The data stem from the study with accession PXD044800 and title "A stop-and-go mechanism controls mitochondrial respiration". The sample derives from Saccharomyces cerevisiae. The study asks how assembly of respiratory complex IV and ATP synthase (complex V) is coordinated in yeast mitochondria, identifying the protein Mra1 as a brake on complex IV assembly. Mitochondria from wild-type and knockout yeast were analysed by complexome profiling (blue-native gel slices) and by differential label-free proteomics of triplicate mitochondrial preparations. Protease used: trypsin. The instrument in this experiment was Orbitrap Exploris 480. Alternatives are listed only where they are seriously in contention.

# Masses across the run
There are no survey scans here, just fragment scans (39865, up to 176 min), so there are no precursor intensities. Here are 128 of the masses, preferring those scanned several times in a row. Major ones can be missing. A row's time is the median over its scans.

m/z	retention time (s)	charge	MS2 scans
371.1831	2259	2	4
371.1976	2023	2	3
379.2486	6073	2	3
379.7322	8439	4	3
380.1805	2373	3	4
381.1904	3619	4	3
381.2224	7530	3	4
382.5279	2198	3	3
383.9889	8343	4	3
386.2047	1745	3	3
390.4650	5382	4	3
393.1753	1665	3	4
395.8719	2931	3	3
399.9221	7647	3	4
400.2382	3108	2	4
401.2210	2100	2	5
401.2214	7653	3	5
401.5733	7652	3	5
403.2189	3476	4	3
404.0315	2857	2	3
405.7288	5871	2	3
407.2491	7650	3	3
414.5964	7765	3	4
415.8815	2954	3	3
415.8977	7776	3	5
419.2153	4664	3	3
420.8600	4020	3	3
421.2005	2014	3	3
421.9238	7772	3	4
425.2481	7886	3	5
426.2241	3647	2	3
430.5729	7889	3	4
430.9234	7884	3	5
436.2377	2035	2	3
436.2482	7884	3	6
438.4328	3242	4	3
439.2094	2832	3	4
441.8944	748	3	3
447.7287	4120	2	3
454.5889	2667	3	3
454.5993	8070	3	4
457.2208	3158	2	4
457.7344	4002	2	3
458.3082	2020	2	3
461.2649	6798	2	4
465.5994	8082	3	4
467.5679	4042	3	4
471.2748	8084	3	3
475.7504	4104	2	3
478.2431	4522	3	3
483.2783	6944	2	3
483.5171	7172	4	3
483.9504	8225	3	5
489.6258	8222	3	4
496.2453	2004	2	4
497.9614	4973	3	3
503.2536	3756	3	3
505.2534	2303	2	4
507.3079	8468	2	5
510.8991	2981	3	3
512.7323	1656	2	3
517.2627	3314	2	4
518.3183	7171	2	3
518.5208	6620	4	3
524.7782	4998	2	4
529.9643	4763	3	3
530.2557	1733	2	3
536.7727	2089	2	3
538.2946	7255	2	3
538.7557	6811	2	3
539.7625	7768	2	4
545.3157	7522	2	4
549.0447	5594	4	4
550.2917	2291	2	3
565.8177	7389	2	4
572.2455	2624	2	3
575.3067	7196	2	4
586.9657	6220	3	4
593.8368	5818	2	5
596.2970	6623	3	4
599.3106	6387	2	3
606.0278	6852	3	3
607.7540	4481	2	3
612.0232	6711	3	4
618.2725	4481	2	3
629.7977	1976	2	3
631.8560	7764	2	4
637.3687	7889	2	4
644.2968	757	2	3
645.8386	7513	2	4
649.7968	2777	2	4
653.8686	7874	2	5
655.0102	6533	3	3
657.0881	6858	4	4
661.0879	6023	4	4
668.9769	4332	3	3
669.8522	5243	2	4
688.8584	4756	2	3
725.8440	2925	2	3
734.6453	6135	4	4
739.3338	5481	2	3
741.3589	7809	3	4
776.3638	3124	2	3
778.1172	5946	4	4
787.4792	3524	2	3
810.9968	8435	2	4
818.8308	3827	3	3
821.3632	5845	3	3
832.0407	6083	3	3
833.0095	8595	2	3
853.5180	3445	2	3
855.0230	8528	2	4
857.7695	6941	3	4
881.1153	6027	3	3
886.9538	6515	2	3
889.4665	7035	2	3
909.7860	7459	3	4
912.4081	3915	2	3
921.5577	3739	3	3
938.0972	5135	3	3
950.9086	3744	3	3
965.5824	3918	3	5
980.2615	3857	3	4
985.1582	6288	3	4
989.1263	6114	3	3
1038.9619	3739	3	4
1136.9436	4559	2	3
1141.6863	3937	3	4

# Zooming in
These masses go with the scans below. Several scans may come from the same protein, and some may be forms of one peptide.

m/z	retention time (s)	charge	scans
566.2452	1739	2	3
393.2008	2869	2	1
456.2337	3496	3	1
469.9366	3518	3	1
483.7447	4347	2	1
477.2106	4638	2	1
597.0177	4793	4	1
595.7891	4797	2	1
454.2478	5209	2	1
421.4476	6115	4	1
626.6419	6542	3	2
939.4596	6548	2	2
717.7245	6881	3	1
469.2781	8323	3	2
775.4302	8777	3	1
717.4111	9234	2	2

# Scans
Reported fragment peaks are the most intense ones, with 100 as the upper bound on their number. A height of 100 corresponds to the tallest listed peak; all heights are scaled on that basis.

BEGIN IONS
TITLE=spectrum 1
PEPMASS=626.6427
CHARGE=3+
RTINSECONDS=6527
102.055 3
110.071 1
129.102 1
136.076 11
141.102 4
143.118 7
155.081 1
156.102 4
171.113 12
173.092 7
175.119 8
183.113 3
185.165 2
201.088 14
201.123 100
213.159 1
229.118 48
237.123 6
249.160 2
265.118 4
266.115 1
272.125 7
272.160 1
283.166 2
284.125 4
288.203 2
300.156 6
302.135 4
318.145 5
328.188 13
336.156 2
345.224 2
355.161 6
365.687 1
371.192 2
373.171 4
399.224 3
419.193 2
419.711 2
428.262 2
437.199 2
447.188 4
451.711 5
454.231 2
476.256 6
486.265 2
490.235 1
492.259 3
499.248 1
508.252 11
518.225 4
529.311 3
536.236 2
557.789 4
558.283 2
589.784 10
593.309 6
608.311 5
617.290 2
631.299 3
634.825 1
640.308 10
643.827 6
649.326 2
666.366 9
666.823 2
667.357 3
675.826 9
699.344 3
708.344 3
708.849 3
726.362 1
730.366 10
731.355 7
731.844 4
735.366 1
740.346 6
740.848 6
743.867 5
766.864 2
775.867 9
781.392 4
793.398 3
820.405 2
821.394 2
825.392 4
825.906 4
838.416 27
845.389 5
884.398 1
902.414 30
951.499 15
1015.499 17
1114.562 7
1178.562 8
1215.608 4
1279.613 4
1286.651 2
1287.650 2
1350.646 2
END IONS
Likeliest peptide: DIVAEATYLGDHTM[Oxidation]AVR - 99%
From: Cytochrome c oxidase subunit 3 (COX3, P00420)
Annotation:
* 175.119 = y1
* 345.224 = y3
* 492.259 = y4
* 593.309 = y5
* 730.366 = y6
* 365.687 = y6(2+)
* 845.389 = y7
* 902.414 = y8
* 451.711 = y8(2+)
* 1015.499 = y9
* 508.252 = y9(2+)
* 1178.562 = y10
* 589.784 = y10(2+)
* 1279.613 = y11
* 640.308 = y11(2+)
* 1350.646 = y12
* 675.826 = y12(2+)
* 740.346 = y13(2+)
* 775.867 = y14(2+)
* 229.118 = b2
* 328.188 = b3
* 399.224 = b4
* 428.262 = y4-CH4SO
* 529.311 = y5-CH4SO
* 666.366 = y6-CH4SO
* 781.392 = y7-CH4SO
* 838.416 = y8-CH4SO
* 884.398 = y8-H2O
* 419.711 = y8-CH4SO(2+)
* 951.499 = y9-CH4SO
* 476.256 = y9-CH4SO(2+)
* 499.248 = y9-H2O(2+)
* 1114.562 = y10-CH4SO
* 557.789 = y10-CH4SO(2+)
* 1215.608 = y11-CH4SO
* 608.311 = y11-CH4SO(2+)
* 631.299 = y11-H2O(2+)
* 1286.651 = y12-CH4SO
* 643.827 = y12-CH4SO(2+)
* 666.823 = y12-H2O(2+)
* 708.344 = y13-CH4SO(2+)
* 743.867 = y14-CH4SO(2+)
* 766.864 = y14-H2O(2+)
* 201.123 = a2
* 143.118 = int VA-CO
* 155.081 = int AT-H2O
* 171.113 = int VA
* 173.092 = int AT
* 185.165 = int IV-CO
* 201.088 = int AE
* 213.159 = int IV
* 237.123 = int TY-CO
* 265.118 = int TY
* 272.125 = int AEA
* 284.125 = int EAT-H2O
* 300.156 = int VAE
* 302.135 = int EAT
* 318.145 = int ATY-H2O
* 336.156 = int ATY
* 371.192 = int VAEA
* 373.171 = int AEAT
* 419.193 = int TM[Oxidation]AV
* 102.055 = Imm-E
* 110.071 = Imm-H
* 136.076 = Imm-Y
* 708.849 = y13-CH4SO(2+) 13C
* 740.848 = y13(2+) 13C
* 1287.650 = y12-CH4SO 13C

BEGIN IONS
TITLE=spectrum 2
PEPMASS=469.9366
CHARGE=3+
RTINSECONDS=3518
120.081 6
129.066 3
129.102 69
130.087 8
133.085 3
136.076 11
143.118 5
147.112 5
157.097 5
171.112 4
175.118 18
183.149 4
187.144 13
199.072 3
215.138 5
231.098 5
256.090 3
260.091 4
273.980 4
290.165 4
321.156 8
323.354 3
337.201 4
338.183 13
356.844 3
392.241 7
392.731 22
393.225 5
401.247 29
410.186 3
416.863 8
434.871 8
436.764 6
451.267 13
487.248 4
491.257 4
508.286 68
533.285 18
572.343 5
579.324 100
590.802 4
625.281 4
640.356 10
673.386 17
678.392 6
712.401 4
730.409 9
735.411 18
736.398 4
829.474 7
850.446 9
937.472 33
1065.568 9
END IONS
Likeliest peptide: KTLKSDGVAGLYR - 99%
From: ADP,ATP carrier protein 2 (PET9, P18239)
Annotation:
* 175.118 = y1
* 338.183 = y2
* 451.267 = y3
* 508.286 = y4
* 579.324 = y5
* 290.165 = y5(2+)
* 678.392 = y6
* 735.411 = y7
* 850.446 = y8
* 937.472 = y9
* 1065.568 = y10
* 533.285 = y10(2+)
* 640.356 = y12(2+)
* 673.386 = b6
* 337.201 = b6(2+)
* 730.409 = b7
* 829.474 = b8
* 321.156 = y2-NH3
* 491.257 = y4-NH3
* 712.401 = b7-H2O
* 129.066 = int AG
* 129.102 = int GV-CO
* 143.118 = int VA-CO
* 157.097 = int GV
* 171.112 = int VA
* 187.144 = int TL-CO
* 215.138 = int TL
* 136.076 = Imm-Y

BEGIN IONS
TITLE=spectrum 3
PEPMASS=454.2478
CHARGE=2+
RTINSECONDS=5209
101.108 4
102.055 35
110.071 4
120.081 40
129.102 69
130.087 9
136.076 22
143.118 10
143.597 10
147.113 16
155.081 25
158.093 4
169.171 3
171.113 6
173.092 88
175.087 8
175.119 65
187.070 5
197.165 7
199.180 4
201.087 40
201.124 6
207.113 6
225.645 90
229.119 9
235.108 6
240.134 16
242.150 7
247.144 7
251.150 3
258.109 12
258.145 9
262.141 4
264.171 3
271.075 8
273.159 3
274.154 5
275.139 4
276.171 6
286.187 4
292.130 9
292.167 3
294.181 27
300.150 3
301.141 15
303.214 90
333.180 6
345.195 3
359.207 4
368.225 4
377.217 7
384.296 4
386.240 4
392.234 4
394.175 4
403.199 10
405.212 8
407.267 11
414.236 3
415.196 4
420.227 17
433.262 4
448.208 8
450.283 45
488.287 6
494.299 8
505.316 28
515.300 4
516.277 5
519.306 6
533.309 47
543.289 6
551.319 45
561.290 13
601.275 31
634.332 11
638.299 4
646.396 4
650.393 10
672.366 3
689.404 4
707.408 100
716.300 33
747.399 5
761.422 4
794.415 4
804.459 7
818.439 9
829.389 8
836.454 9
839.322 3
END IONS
Likeliest peptide: AEGVGSLFK - 99%
From: ADP,ATP carrier protein 2 (PET9, P18239)
Annotation:
* 147.113 = y1
* 294.181 = y2
* 407.267 = y3
* 494.299 = y4
* 551.319 = y5
* 650.393 = y6
* 707.408 = y7
* 836.454 = y8
* 201.087 = b2
* 258.109 = b3
* 129.102 = y1-H2O
* 130.087 = y1-NH3
* 276.171 = y2-H2O
* 533.309 = y5-H2O
* 689.404 = y7-H2O
* 818.439 = y8-H2O
* 173.092 = a2
* 240.134 = int GSL-H2O
* 258.145 = int GSL
* 405.212 = int GSLF
* 101.108 = Imm-K
* 102.055 = Imm-E
* 120.081 = Imm-F

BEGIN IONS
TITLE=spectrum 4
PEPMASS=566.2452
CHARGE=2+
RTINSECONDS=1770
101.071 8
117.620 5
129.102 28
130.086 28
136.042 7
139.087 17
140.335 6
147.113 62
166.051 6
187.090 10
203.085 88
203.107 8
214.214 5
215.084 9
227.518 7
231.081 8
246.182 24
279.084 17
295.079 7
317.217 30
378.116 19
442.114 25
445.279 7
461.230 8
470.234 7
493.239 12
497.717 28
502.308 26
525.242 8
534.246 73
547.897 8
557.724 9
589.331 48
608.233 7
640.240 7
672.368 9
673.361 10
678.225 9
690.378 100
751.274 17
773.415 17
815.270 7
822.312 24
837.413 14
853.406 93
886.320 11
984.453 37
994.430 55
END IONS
Likeliest peptide: M[Oxidation]MM[Dioxidation]TSGQAVK - 80%; or MM[Oxidation]M[Dioxidation]TSGQAVK - 10%
The site of the modification is ambiguous.
From: ADP,ATP carrier protein 2 (PET9, P18239) (or a close relative)
Annotation (top candidate):
* 147.113 = y1
* 246.182 = y2
* 317.217 = y3
* 445.279 = y4
* 502.308 = y5
* 589.331 = y6
* 690.378 = y7
* 853.406 = y8
* 984.453 = y9
* 279.084 = b2
* 442.114 = b3
* 815.270 = b7
* 886.320 = b8
* 129.102 = y1-H2O
* 130.086 = y1-NH3
* 672.368 = y7-H2O
* 673.361 = y7-NH3
* 215.084 = b2-CH4SO
* 378.116 = b3-CH4SO
* 751.274 = b7-CH4SO
* 822.312 = b8-CH4SO
* 534.246 = precursor-CH4SO(2+)
* 557.724 = precursor-NH3(2+)
* 295.079 = int MM[Dioxidation]
* 101.071 = Imm-Q

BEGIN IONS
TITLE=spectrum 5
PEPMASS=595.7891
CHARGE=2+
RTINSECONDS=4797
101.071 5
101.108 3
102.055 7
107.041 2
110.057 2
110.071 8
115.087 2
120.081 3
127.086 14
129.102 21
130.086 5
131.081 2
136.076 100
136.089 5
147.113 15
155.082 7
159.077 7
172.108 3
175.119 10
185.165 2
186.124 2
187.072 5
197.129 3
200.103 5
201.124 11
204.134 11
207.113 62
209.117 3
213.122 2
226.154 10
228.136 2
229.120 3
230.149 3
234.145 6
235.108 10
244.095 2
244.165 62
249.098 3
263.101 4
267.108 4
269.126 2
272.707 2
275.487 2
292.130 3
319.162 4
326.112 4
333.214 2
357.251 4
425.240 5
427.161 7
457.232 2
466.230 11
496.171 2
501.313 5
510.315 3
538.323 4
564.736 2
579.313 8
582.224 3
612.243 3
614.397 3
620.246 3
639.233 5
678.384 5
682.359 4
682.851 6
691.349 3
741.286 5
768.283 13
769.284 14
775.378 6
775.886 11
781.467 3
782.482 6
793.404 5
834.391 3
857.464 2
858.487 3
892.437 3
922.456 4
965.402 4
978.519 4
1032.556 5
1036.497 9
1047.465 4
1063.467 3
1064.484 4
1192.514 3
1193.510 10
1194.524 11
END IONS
Likeliest peptide: GPNEDVIFDGK - 99%
From: Translation initiation factor IF-2, mitochondrial (IFM1, P25038)
Annotation:
* 147.113 = y1
* 204.134 = y2
* 319.162 = y3
* 466.230 = y4
* 579.313 = y5
* 678.384 = y6
* 793.404 = y7
* 922.456 = y8
* 1036.497 = y9
* 155.082 = b2
* 269.126 = b3
* 129.102 = y1-H2O
* 130.086 = y1-NH3
* 186.124 = y2-H2O
* 496.171 = b5-NH3
* 127.086 = a2
* 101.108 = Imm-K
* 102.055 = Imm-E
* 120.081 = Imm-F

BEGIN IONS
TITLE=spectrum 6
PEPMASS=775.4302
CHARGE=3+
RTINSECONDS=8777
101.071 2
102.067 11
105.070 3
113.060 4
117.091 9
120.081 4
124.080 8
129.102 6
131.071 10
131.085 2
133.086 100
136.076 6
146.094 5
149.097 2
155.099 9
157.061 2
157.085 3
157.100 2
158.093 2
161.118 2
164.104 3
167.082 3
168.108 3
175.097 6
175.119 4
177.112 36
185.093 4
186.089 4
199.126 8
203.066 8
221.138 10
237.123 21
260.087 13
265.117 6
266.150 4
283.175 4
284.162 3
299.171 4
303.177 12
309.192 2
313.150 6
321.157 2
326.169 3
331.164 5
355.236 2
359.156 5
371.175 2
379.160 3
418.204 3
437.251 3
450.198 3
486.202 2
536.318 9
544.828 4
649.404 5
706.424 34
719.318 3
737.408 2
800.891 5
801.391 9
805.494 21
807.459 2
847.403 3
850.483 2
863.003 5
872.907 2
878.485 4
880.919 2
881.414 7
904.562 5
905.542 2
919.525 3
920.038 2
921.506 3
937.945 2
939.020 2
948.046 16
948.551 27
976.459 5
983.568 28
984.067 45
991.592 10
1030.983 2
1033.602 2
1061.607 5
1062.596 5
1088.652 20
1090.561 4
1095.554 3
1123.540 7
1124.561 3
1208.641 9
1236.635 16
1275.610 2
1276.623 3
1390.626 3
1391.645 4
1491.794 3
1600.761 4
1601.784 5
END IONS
Likeliest peptide: SDGVAGLYRGFLPSVVGIVVYR - 99%
From: ADP,ATP carrier protein 2 (PET9, P18239)
Annotation:
* 175.119 = y1
* 437.251 = y3
* 536.318 = y4
* 649.404 = y5
* 706.424 = y6
* 805.494 = y7
* 904.562 = y8
* 991.592 = y9
* 1088.652 = y10
* 544.828 = y10(2+)
* 863.003 = y15(2+)
* 948.046 = y17(2+)
* 983.568 = y18(2+)
* 1061.607 = y20(2+)
* 203.066 = b2
* 260.087 = b3
* 359.156 = b4
* 1236.635 = b12
* 158.093 = y1-NH3
* 321.157 = y2-NH3
* 331.164 = a4
* 1208.641 = a12
* 266.150 = int PSV-H2O
* 284.162 = int PSV
* 120.081 = Imm-F
* 136.076 = Imm-Y
* 948.551 = y17(2+) 13C
* 984.067 = y18(2+) 13C

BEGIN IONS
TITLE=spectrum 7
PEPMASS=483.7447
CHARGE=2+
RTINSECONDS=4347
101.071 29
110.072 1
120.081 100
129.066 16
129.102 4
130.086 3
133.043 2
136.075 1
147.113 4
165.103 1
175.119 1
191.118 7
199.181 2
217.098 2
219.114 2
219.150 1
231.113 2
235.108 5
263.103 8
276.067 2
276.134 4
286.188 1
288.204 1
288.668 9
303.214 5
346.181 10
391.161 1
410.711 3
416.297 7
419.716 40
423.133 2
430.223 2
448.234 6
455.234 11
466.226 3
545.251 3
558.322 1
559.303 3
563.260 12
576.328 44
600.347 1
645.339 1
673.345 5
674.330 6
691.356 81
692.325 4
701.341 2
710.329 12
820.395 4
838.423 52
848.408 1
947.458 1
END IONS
Likeliest peptide: GAFDC[Carbamidomethyl]LRK - 99%
From: ADP,ATP carrier protein 2 (PET9, P18239)
Annotation:
* 147.113 = y1
* 303.214 = y2
* 416.297 = y3
* 576.328 = y4
* 288.668 = y4(2+)
* 691.356 = y5
* 346.181 = y5(2+)
* 838.423 = y6
* 419.716 = y6(2+)
* 455.234 = y7(2+)
* 129.066 = b2
* 276.134 = b3
* 391.161 = b4
* 129.102 = y1-H2O
* 130.086 = y1-NH3
* 286.188 = y2-NH3
* 558.322 = y4-H2O
* 559.303 = y4-NH3
* 673.345 = y5-H2O
* 674.330 = y5-NH3
* 410.711 = y6-H2O(2+)
* 101.071 = a2
* 191.118 = int AF-CO
* 219.114 = int AF
* 235.108 = int FD-CO
* 263.103 = int FD
* 276.067 = int DC[Carbamidomethyl]
* 423.133 = int FDC[Carbamidomethyl]
* 430.223 = int C[Carbamidomethyl]LR
* 545.251 = int DC[Carbamidomethyl]LR
* 120.081 = Imm-F
* 133.043 = Imm-C(cam)

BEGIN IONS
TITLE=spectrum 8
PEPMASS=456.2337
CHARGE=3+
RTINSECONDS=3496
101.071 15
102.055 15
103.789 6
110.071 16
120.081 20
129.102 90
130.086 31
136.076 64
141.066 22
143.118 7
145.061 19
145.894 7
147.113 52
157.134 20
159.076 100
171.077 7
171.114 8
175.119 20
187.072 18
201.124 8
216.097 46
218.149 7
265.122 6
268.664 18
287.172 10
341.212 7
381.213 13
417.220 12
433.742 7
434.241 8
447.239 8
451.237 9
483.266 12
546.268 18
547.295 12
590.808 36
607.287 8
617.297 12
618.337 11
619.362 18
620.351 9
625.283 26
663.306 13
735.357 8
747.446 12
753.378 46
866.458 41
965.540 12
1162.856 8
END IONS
Likeliest peptide: DASGAVIKEDYAK - 99%
From: Carboxylic acid transporter protein homolog (JEN1, P36035)
Annotation:
* 147.113 = y1
* 218.149 = y2
* 381.213 = y3
* 625.283 = y5
* 753.378 = y6
* 866.458 = y7
* 433.742 = y7(2+)
* 965.540 = y8
* 483.266 = y8(2+)
* 547.295 = y10(2+)
* 590.808 = y11(2+)
* 187.072 = b2
* 129.102 = y1-H2O
* 130.086 = y1-NH3
* 201.124 = y2-NH3
* 735.357 = y6-H2O
* 159.076 = a2
* 143.118 = int AV-CO
* 145.061 = int SG
* 171.114 = int AV
* 216.097 = int ASG
* 102.055 = Imm-E
* 136.076 = Imm-Y
* 434.241 = y7(2+) 13C

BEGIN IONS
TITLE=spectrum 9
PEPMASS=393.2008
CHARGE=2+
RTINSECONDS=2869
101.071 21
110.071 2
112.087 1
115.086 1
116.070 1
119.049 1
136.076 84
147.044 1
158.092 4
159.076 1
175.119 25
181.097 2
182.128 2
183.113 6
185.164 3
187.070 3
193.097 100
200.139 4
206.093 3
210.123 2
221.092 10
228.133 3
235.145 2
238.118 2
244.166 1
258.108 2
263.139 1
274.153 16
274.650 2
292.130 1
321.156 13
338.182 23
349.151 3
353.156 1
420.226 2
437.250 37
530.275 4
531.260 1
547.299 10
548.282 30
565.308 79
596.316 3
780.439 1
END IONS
Likeliest peptide: FSGGVYR - 85%; or other - 15%
From: Acyl-CoA desaturase 1 (OLE1, P21147)
Annotation:
* 175.119 = y1
* 338.182 = y2
* 437.250 = y3
* 292.130 = b3
* 349.151 = b4
* 158.092 = y1-NH3
* 321.156 = y2-NH3
* 420.226 = y3-NH3
* 112.087 = Imm-R-NH3
* 136.076 = Imm-Y

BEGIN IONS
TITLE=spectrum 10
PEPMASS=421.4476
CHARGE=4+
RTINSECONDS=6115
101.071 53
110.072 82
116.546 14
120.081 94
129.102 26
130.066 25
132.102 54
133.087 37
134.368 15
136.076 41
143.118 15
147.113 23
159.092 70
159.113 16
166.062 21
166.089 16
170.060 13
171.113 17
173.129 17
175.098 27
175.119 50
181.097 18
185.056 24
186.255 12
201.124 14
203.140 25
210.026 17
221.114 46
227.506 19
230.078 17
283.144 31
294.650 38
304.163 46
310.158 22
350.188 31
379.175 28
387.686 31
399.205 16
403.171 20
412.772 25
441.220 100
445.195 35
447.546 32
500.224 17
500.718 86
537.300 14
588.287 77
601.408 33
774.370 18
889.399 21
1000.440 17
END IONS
Likeliest peptide: DNIHSVQDWFHER - 99%
From: Cardiolipin-specific deacylase 1, mitochondrial (CLD1, P53264)
Annotation:
* 175.119 = y1
* 304.163 = y2
* 441.220 = y3
* 221.114 = y3(2+)
* 588.287 = y4
* 294.650 = y4(2+)
* 774.370 = y5
* 387.686 = y5(2+)
* 889.399 = y6
* 445.195 = y6(2+)
* 447.546 = y10(3+)
* 230.078 = b2
* 379.175 = y5-NH3(2+)
* 1000.440 = y7-NH3
* 500.224 = y7-H2O(2+)
* 500.718 = y7-NH3(2+)
* 101.071 = Imm-Q
* 110.072 = Imm-H
* 120.081 = Imm-F
* 159.092 = Imm-W

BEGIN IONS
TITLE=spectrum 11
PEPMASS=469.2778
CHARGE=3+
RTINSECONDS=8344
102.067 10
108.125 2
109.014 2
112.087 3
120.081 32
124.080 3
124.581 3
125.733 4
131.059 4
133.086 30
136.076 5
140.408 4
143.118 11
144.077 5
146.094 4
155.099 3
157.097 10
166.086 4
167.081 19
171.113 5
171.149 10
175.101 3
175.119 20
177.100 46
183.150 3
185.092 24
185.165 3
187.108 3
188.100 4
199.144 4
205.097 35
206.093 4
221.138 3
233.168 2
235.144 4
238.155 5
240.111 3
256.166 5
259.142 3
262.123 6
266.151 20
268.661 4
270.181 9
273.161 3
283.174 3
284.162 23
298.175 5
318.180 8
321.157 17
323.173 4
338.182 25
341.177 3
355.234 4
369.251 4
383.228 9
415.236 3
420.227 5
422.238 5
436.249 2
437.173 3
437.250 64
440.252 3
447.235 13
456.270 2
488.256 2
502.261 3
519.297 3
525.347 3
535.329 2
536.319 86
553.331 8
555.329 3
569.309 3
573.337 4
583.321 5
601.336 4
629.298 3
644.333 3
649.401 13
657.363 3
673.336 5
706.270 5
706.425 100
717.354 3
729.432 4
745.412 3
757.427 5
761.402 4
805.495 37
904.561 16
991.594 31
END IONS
Compared with scan 6, this peptide measures about 918.46 Da lighter. The peaks in common include that scan's y1, y3, y4, y5, y6, y7, y8 and y9. Shifted by that mass: scan 6's b12 to 318.180 (b3 here).
Likeliest peptide: GFLPSVVGIVVYR - 99%
From: ADP,ATP carrier protein 2 (PET9, P18239)
Annotation:
* 175.119 = y1
* 338.182 = y2
* 437.250 = y3
* 536.319 = y4
* 268.661 = y4(2+)
* 649.401 = y5
* 706.425 = y6
* 805.495 = y7
* 904.561 = y8
* 991.594 = y9
* 205.097 = b2
* 318.180 = b3
* 415.236 = b4
* 502.261 = b5
* 601.336 = b6
* 757.427 = b8
* 321.157 = y2-NH3
* 420.227 = y3-NH3
* 519.297 = y4-NH3
* 583.321 = b6-H2O
* 177.100 = a2
* 573.337 = a6
* 729.432 = a8
* 143.118 = int GI-CO
* 157.097 = int VG
* 167.081 = int PS-H2O
* 171.113 = int GI
* 171.149 = int VV-CO
* 185.092 = int PS
* 187.108 = int SV
* 199.144 = int VV
* 256.166 = int VVG
* 266.151 = int PSV-H2O
* 270.181 = int VGI
* 284.162 = int PSV
* 298.175 = int LPS
* 369.251 = int VVGI
* 383.228 = int PSVV
* 440.252 = int PSVVG
* 553.331 = int PSVVGI
* 112.087 = Imm-R-NH3
* 120.081 = Imm-F
* 136.076 = Imm-Y

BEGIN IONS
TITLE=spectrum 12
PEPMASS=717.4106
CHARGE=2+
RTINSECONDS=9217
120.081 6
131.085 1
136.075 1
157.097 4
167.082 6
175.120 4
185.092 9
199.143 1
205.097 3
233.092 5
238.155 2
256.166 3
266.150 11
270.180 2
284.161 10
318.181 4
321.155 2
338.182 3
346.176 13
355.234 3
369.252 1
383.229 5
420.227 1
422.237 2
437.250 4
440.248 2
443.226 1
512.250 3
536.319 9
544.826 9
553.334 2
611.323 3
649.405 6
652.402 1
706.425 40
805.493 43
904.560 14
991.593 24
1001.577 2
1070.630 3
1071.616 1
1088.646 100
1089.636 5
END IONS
Compared with scan 11, the neutral mass is about 28.00 Da heavier. Recurring here: scan 11's y2, y3, y4, y5, y6, y7, y8 and y9. Shifted by that mass: that scan's b2 to 233.092, b3 to 346.176, b4 to 443.226.
Likeliest peptide: [Formyl]-GFLPSVVGIVVYR - 85%; or other - 15%
From: ADP,ATP carrier protein 2 (PET9, P18239)
Annotation:
* 175.120 = y1
* 338.182 = y2
* 437.250 = y3
* 536.319 = y4
* 649.405 = y5
* 706.425 = y6
* 805.493 = y7
* 904.560 = y8
* 991.593 = y9
* 1088.646 = y10
* 544.826 = y10(2+)
* 233.092 = b2
* 346.176 = b3
* 443.226 = b4
* 321.155 = y2-NH3
* 420.227 = y3-NH3
* 1070.630 = y10-H2O
* 1071.616 = y10-NH3
* 512.250 = b5-H2O
* 611.323 = b6-H2O
* 205.097 = a2
* 318.181 = a3
* 157.097 = int VG
* 167.082 = int PS-H2O
* 185.092 = int PS
* 199.143 = int VV
* 256.166 = int VVG
* 266.150 = int PSV-H2O
* 270.180 = int VGI
* 284.161 = int PSV
* 369.252 = int VVGI
* 383.229 = int PSVV
* 440.248 = int PSVVG
* 553.334 = int PSVVGI
* 120.081 = Imm-F
* 136.075 = Imm-Y

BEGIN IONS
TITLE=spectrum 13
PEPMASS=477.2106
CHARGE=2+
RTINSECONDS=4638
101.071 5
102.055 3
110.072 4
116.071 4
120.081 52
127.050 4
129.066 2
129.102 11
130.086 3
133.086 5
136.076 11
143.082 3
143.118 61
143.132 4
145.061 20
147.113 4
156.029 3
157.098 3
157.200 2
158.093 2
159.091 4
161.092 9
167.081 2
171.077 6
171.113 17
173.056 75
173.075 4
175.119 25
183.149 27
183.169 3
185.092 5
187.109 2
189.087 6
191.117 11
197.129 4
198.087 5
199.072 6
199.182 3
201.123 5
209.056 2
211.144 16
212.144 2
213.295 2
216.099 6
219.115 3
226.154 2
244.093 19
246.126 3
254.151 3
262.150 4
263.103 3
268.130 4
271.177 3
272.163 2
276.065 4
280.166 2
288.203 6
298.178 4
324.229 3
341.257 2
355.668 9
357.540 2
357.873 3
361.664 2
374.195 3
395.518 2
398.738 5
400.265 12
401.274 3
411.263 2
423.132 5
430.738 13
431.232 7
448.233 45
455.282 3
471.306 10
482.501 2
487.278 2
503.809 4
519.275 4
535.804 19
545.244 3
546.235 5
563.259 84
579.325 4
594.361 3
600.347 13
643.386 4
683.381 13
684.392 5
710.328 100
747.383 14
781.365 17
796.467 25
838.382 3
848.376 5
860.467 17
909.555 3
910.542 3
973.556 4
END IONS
Likeliest peptide: DGAFDC[Carbamidomethyl]LR - 99%
From: ADP,ATP carrier protein 2 (PET9, P18239)
Annotation:
* 175.119 = y1
* 288.203 = y2
* 448.233 = y3
* 563.259 = y4
* 710.328 = y5
* 355.668 = y5(2+)
* 781.365 = y6
* 838.382 = y7
* 173.056 = b2
* 244.093 = b3
* 158.093 = y1-NH3
* 271.177 = y2-NH3
* 545.244 = y4-H2O
* 546.235 = y4-NH3
* 145.061 = a2
* 216.099 = a3
* 101.071 = int GA-CO
* 129.066 = int GA
* 263.103 = int FD
* 276.065 = int DC[Carbamidomethyl]
* 423.132 = int FDC[Carbamidomethyl]
* 120.081 = Imm-F

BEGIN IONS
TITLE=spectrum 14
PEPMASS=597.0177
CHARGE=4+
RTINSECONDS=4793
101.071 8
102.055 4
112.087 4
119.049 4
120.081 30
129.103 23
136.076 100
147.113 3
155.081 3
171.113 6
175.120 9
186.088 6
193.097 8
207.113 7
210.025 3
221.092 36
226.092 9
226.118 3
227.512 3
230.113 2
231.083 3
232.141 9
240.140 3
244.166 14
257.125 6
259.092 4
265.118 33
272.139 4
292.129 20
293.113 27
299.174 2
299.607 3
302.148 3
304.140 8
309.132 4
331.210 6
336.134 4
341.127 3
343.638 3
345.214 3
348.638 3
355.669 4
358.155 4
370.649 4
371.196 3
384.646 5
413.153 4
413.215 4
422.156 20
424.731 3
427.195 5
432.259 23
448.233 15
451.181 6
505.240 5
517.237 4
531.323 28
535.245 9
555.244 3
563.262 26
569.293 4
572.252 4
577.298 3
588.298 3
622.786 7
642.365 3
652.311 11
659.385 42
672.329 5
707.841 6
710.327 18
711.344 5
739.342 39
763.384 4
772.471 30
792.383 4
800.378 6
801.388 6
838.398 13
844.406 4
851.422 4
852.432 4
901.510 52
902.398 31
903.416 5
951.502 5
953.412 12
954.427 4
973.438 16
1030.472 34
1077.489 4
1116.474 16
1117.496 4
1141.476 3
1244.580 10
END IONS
Against scan 13, this peptide measures about 1431.64 Da heavier. Recurring here: scan 13's y1, y3, y4, y5, y5(2+) and y7.
Likeliest peptide: RMM[Dioxidation]M[Oxidation]TSGQAVKYDGAFDC[Carbamidomethyl]LR - 50%; or RM[Dioxidation]MM[Oxidation]TSGQAVKYDGAFDC[Carbamidomethyl]LR - 35%; or other - 15%
The site of the modification is ambiguous.
From: ADP,ATP carrier protein 2 (PET9, P18239)
Annotation (top candidate):
* 175.120 = y1
* 448.233 = y3
* 563.262 = y4
* 710.327 = y5
* 355.669 = y5(2+)
* 838.398 = y7
* 953.412 = y8
* 1116.474 = y9
* 1244.580 = y10
* 622.786 = y10(2+)
* 672.329 = y11(2+)
* 707.841 = y12(2+)
* 800.378 = y14(2+)
* 451.181 = b3
* 226.092 = b3(2+)
* 299.607 = b4(2+)
* 422.156 = b7(2+)
* 1141.476 = b10
* 341.127 = b5-H2O(2+)
* 384.646 = b6-H2O(2+)
* 413.153 = b7-H2O(2+)
* 257.125 = int GQA
* 101.071 = Imm-Q
* 112.087 = Imm-R-NH3
* 120.081 = Imm-F
* 136.076 = Imm-Y

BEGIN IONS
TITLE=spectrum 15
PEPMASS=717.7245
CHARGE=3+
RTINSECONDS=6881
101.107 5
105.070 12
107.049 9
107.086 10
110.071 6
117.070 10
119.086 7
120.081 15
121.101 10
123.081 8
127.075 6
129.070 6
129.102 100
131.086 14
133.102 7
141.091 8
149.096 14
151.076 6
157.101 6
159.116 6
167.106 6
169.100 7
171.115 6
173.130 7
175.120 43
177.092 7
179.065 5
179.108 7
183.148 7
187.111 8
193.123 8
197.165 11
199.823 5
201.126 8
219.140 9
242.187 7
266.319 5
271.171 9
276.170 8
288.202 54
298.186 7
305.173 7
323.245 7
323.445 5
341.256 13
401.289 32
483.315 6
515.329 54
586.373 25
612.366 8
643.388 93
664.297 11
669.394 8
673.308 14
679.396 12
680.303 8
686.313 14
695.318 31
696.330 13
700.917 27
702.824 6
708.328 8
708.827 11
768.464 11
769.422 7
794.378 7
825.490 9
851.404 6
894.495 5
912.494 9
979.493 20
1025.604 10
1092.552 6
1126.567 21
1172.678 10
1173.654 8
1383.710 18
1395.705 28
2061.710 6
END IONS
Likeliest peptide: KIVAAEGVGSLFKGC[Trioxidation]GANILR - 90%
From: ADP,ATP carrier protein 2 (PET9, P18239)
Annotation:
* 175.120 = y1
* 288.202 = y2
* 401.289 = y3
* 515.329 = y4
* 586.373 = y5
* 643.388 = y6
* 794.378 = y7
* 851.404 = y8
* 979.493 = y9
* 1126.567 = y10
* 1383.710 = y13
* 242.187 = b2
* 341.256 = b3
* 612.366 = b6
* 669.394 = b7
* 768.464 = b8
* 825.490 = b9
* 1025.604 = b11
* 1172.678 = b12
* 679.396 = b14(2+)
* 323.245 = b3-H2O
* 894.495 = b10-H2O
* 101.107 = a1
* 171.115 = int VA
* 276.170 = int FK
* 120.081 = Imm-F

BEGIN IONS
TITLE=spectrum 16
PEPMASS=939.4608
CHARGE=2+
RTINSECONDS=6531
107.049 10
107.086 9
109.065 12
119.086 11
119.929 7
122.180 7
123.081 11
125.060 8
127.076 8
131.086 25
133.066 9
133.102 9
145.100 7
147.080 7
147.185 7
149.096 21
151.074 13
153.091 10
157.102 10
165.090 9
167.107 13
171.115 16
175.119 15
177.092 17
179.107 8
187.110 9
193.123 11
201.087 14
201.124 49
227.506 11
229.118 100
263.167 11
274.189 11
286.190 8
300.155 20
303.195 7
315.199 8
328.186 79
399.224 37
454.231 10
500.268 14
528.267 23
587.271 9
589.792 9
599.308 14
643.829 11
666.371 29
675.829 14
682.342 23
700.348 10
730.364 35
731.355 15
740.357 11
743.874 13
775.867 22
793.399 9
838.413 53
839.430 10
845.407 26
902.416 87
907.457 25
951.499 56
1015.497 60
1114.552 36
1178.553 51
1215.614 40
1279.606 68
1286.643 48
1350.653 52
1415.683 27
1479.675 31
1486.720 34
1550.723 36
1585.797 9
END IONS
Same neutral mass as scan 1, in a different charge state and at about the same time. Recurring here: scan 1's y9, y10, y10(2+), y11, y12, y12(2+), y13(2+) and y14(2+).
Likeliest peptide: DIVAEATYLGDHTM[Oxidation]AVR - 99%
From: Cytochrome c oxidase subunit 3 (COX3, P00420)
Annotation:
* 175.119 = y1
* 274.189 = y2
* 730.364 = y6
* 845.407 = y7
* 902.416 = y8
* 1015.497 = y9
* 1178.553 = y10
* 589.792 = y10(2+)
* 1279.606 = y11
* 1350.653 = y12
* 675.829 = y12(2+)
* 1479.675 = y13
* 740.357 = y13(2+)
* 1550.723 = y14
* 775.867 = y14(2+)
* 229.118 = b2
* 328.186 = b3
* 399.224 = b4
* 528.267 = b5
* 599.308 = b6
* 700.348 = b7
* 666.371 = y6-CH4SO
* 838.413 = y8-CH4SO
* 951.499 = y9-CH4SO
* 1215.614 = y11-CH4SO
* 1286.643 = y12-CH4SO
* 643.829 = y12-CH4SO(2+)
* 1415.683 = y13-CH4SO
* 731.355 = y13-H2O(2+)
* 1486.720 = y14-CH4SO
* 1585.797 = y15-CH4SO
* 682.342 = b7-H2O
* 201.124 = a2
* 500.268 = a5
* 907.457 = precursor-CH4SO(2+)
* 171.115 = int VA
* 201.087 = int AE
* 300.155 = int VAE

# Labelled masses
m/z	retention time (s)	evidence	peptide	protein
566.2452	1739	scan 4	M[Oxidation]MM[Dioxidation]TSGQAVK (site uncertain)	PET9 (or a close relative)
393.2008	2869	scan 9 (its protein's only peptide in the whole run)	FSGGVYR	OLE1 (rests on one peptide)
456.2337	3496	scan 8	DASGAVIKEDYAK	JEN1
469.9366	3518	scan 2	KTLKSDGVAGLYR	PET9
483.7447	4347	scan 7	GAFDC[Carbamidomethyl]LRK	PET9
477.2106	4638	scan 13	DGAFDC[Carbamidomethyl]LR	PET9
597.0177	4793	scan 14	RMM[Dioxidation]M[Oxidation]TSGQAVKYDGAFDC[Carbamidomethyl]LR (site uncertain)	PET9
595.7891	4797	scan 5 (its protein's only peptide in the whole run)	GPNEDVIFDGK	IFM1 (rests on one peptide)
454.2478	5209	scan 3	AEGVGSLFK	PET9
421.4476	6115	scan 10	DNIHSVQDWFHER	CLD1
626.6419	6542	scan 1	DIVAEATYLGDHTM[Oxidation]AVR	COX3
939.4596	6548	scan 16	DIVAEATYLGDHTM[Oxidation]AVR	COX3
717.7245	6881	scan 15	KIVAAEGVGSLFKGC[Trioxidation]GANILR	PET9
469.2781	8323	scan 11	GFLPSVVGIVVYR	PET9
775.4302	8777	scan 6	SDGVAGLYRGFLPSVVGIVVYR	PET9
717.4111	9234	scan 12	[Formyl]-GFLPSVVGIVVYR	PET9

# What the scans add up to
- Scans 2, 3, 4, 6, 7, 11, 12, 13, 14 and 15: 9 peptides of ADP,ATP carrier protein 2 (PET9, P18239). These scans cover residues 179-204 and 254-294 of its 318 residues. 1 of the peptides could also come from a close relative.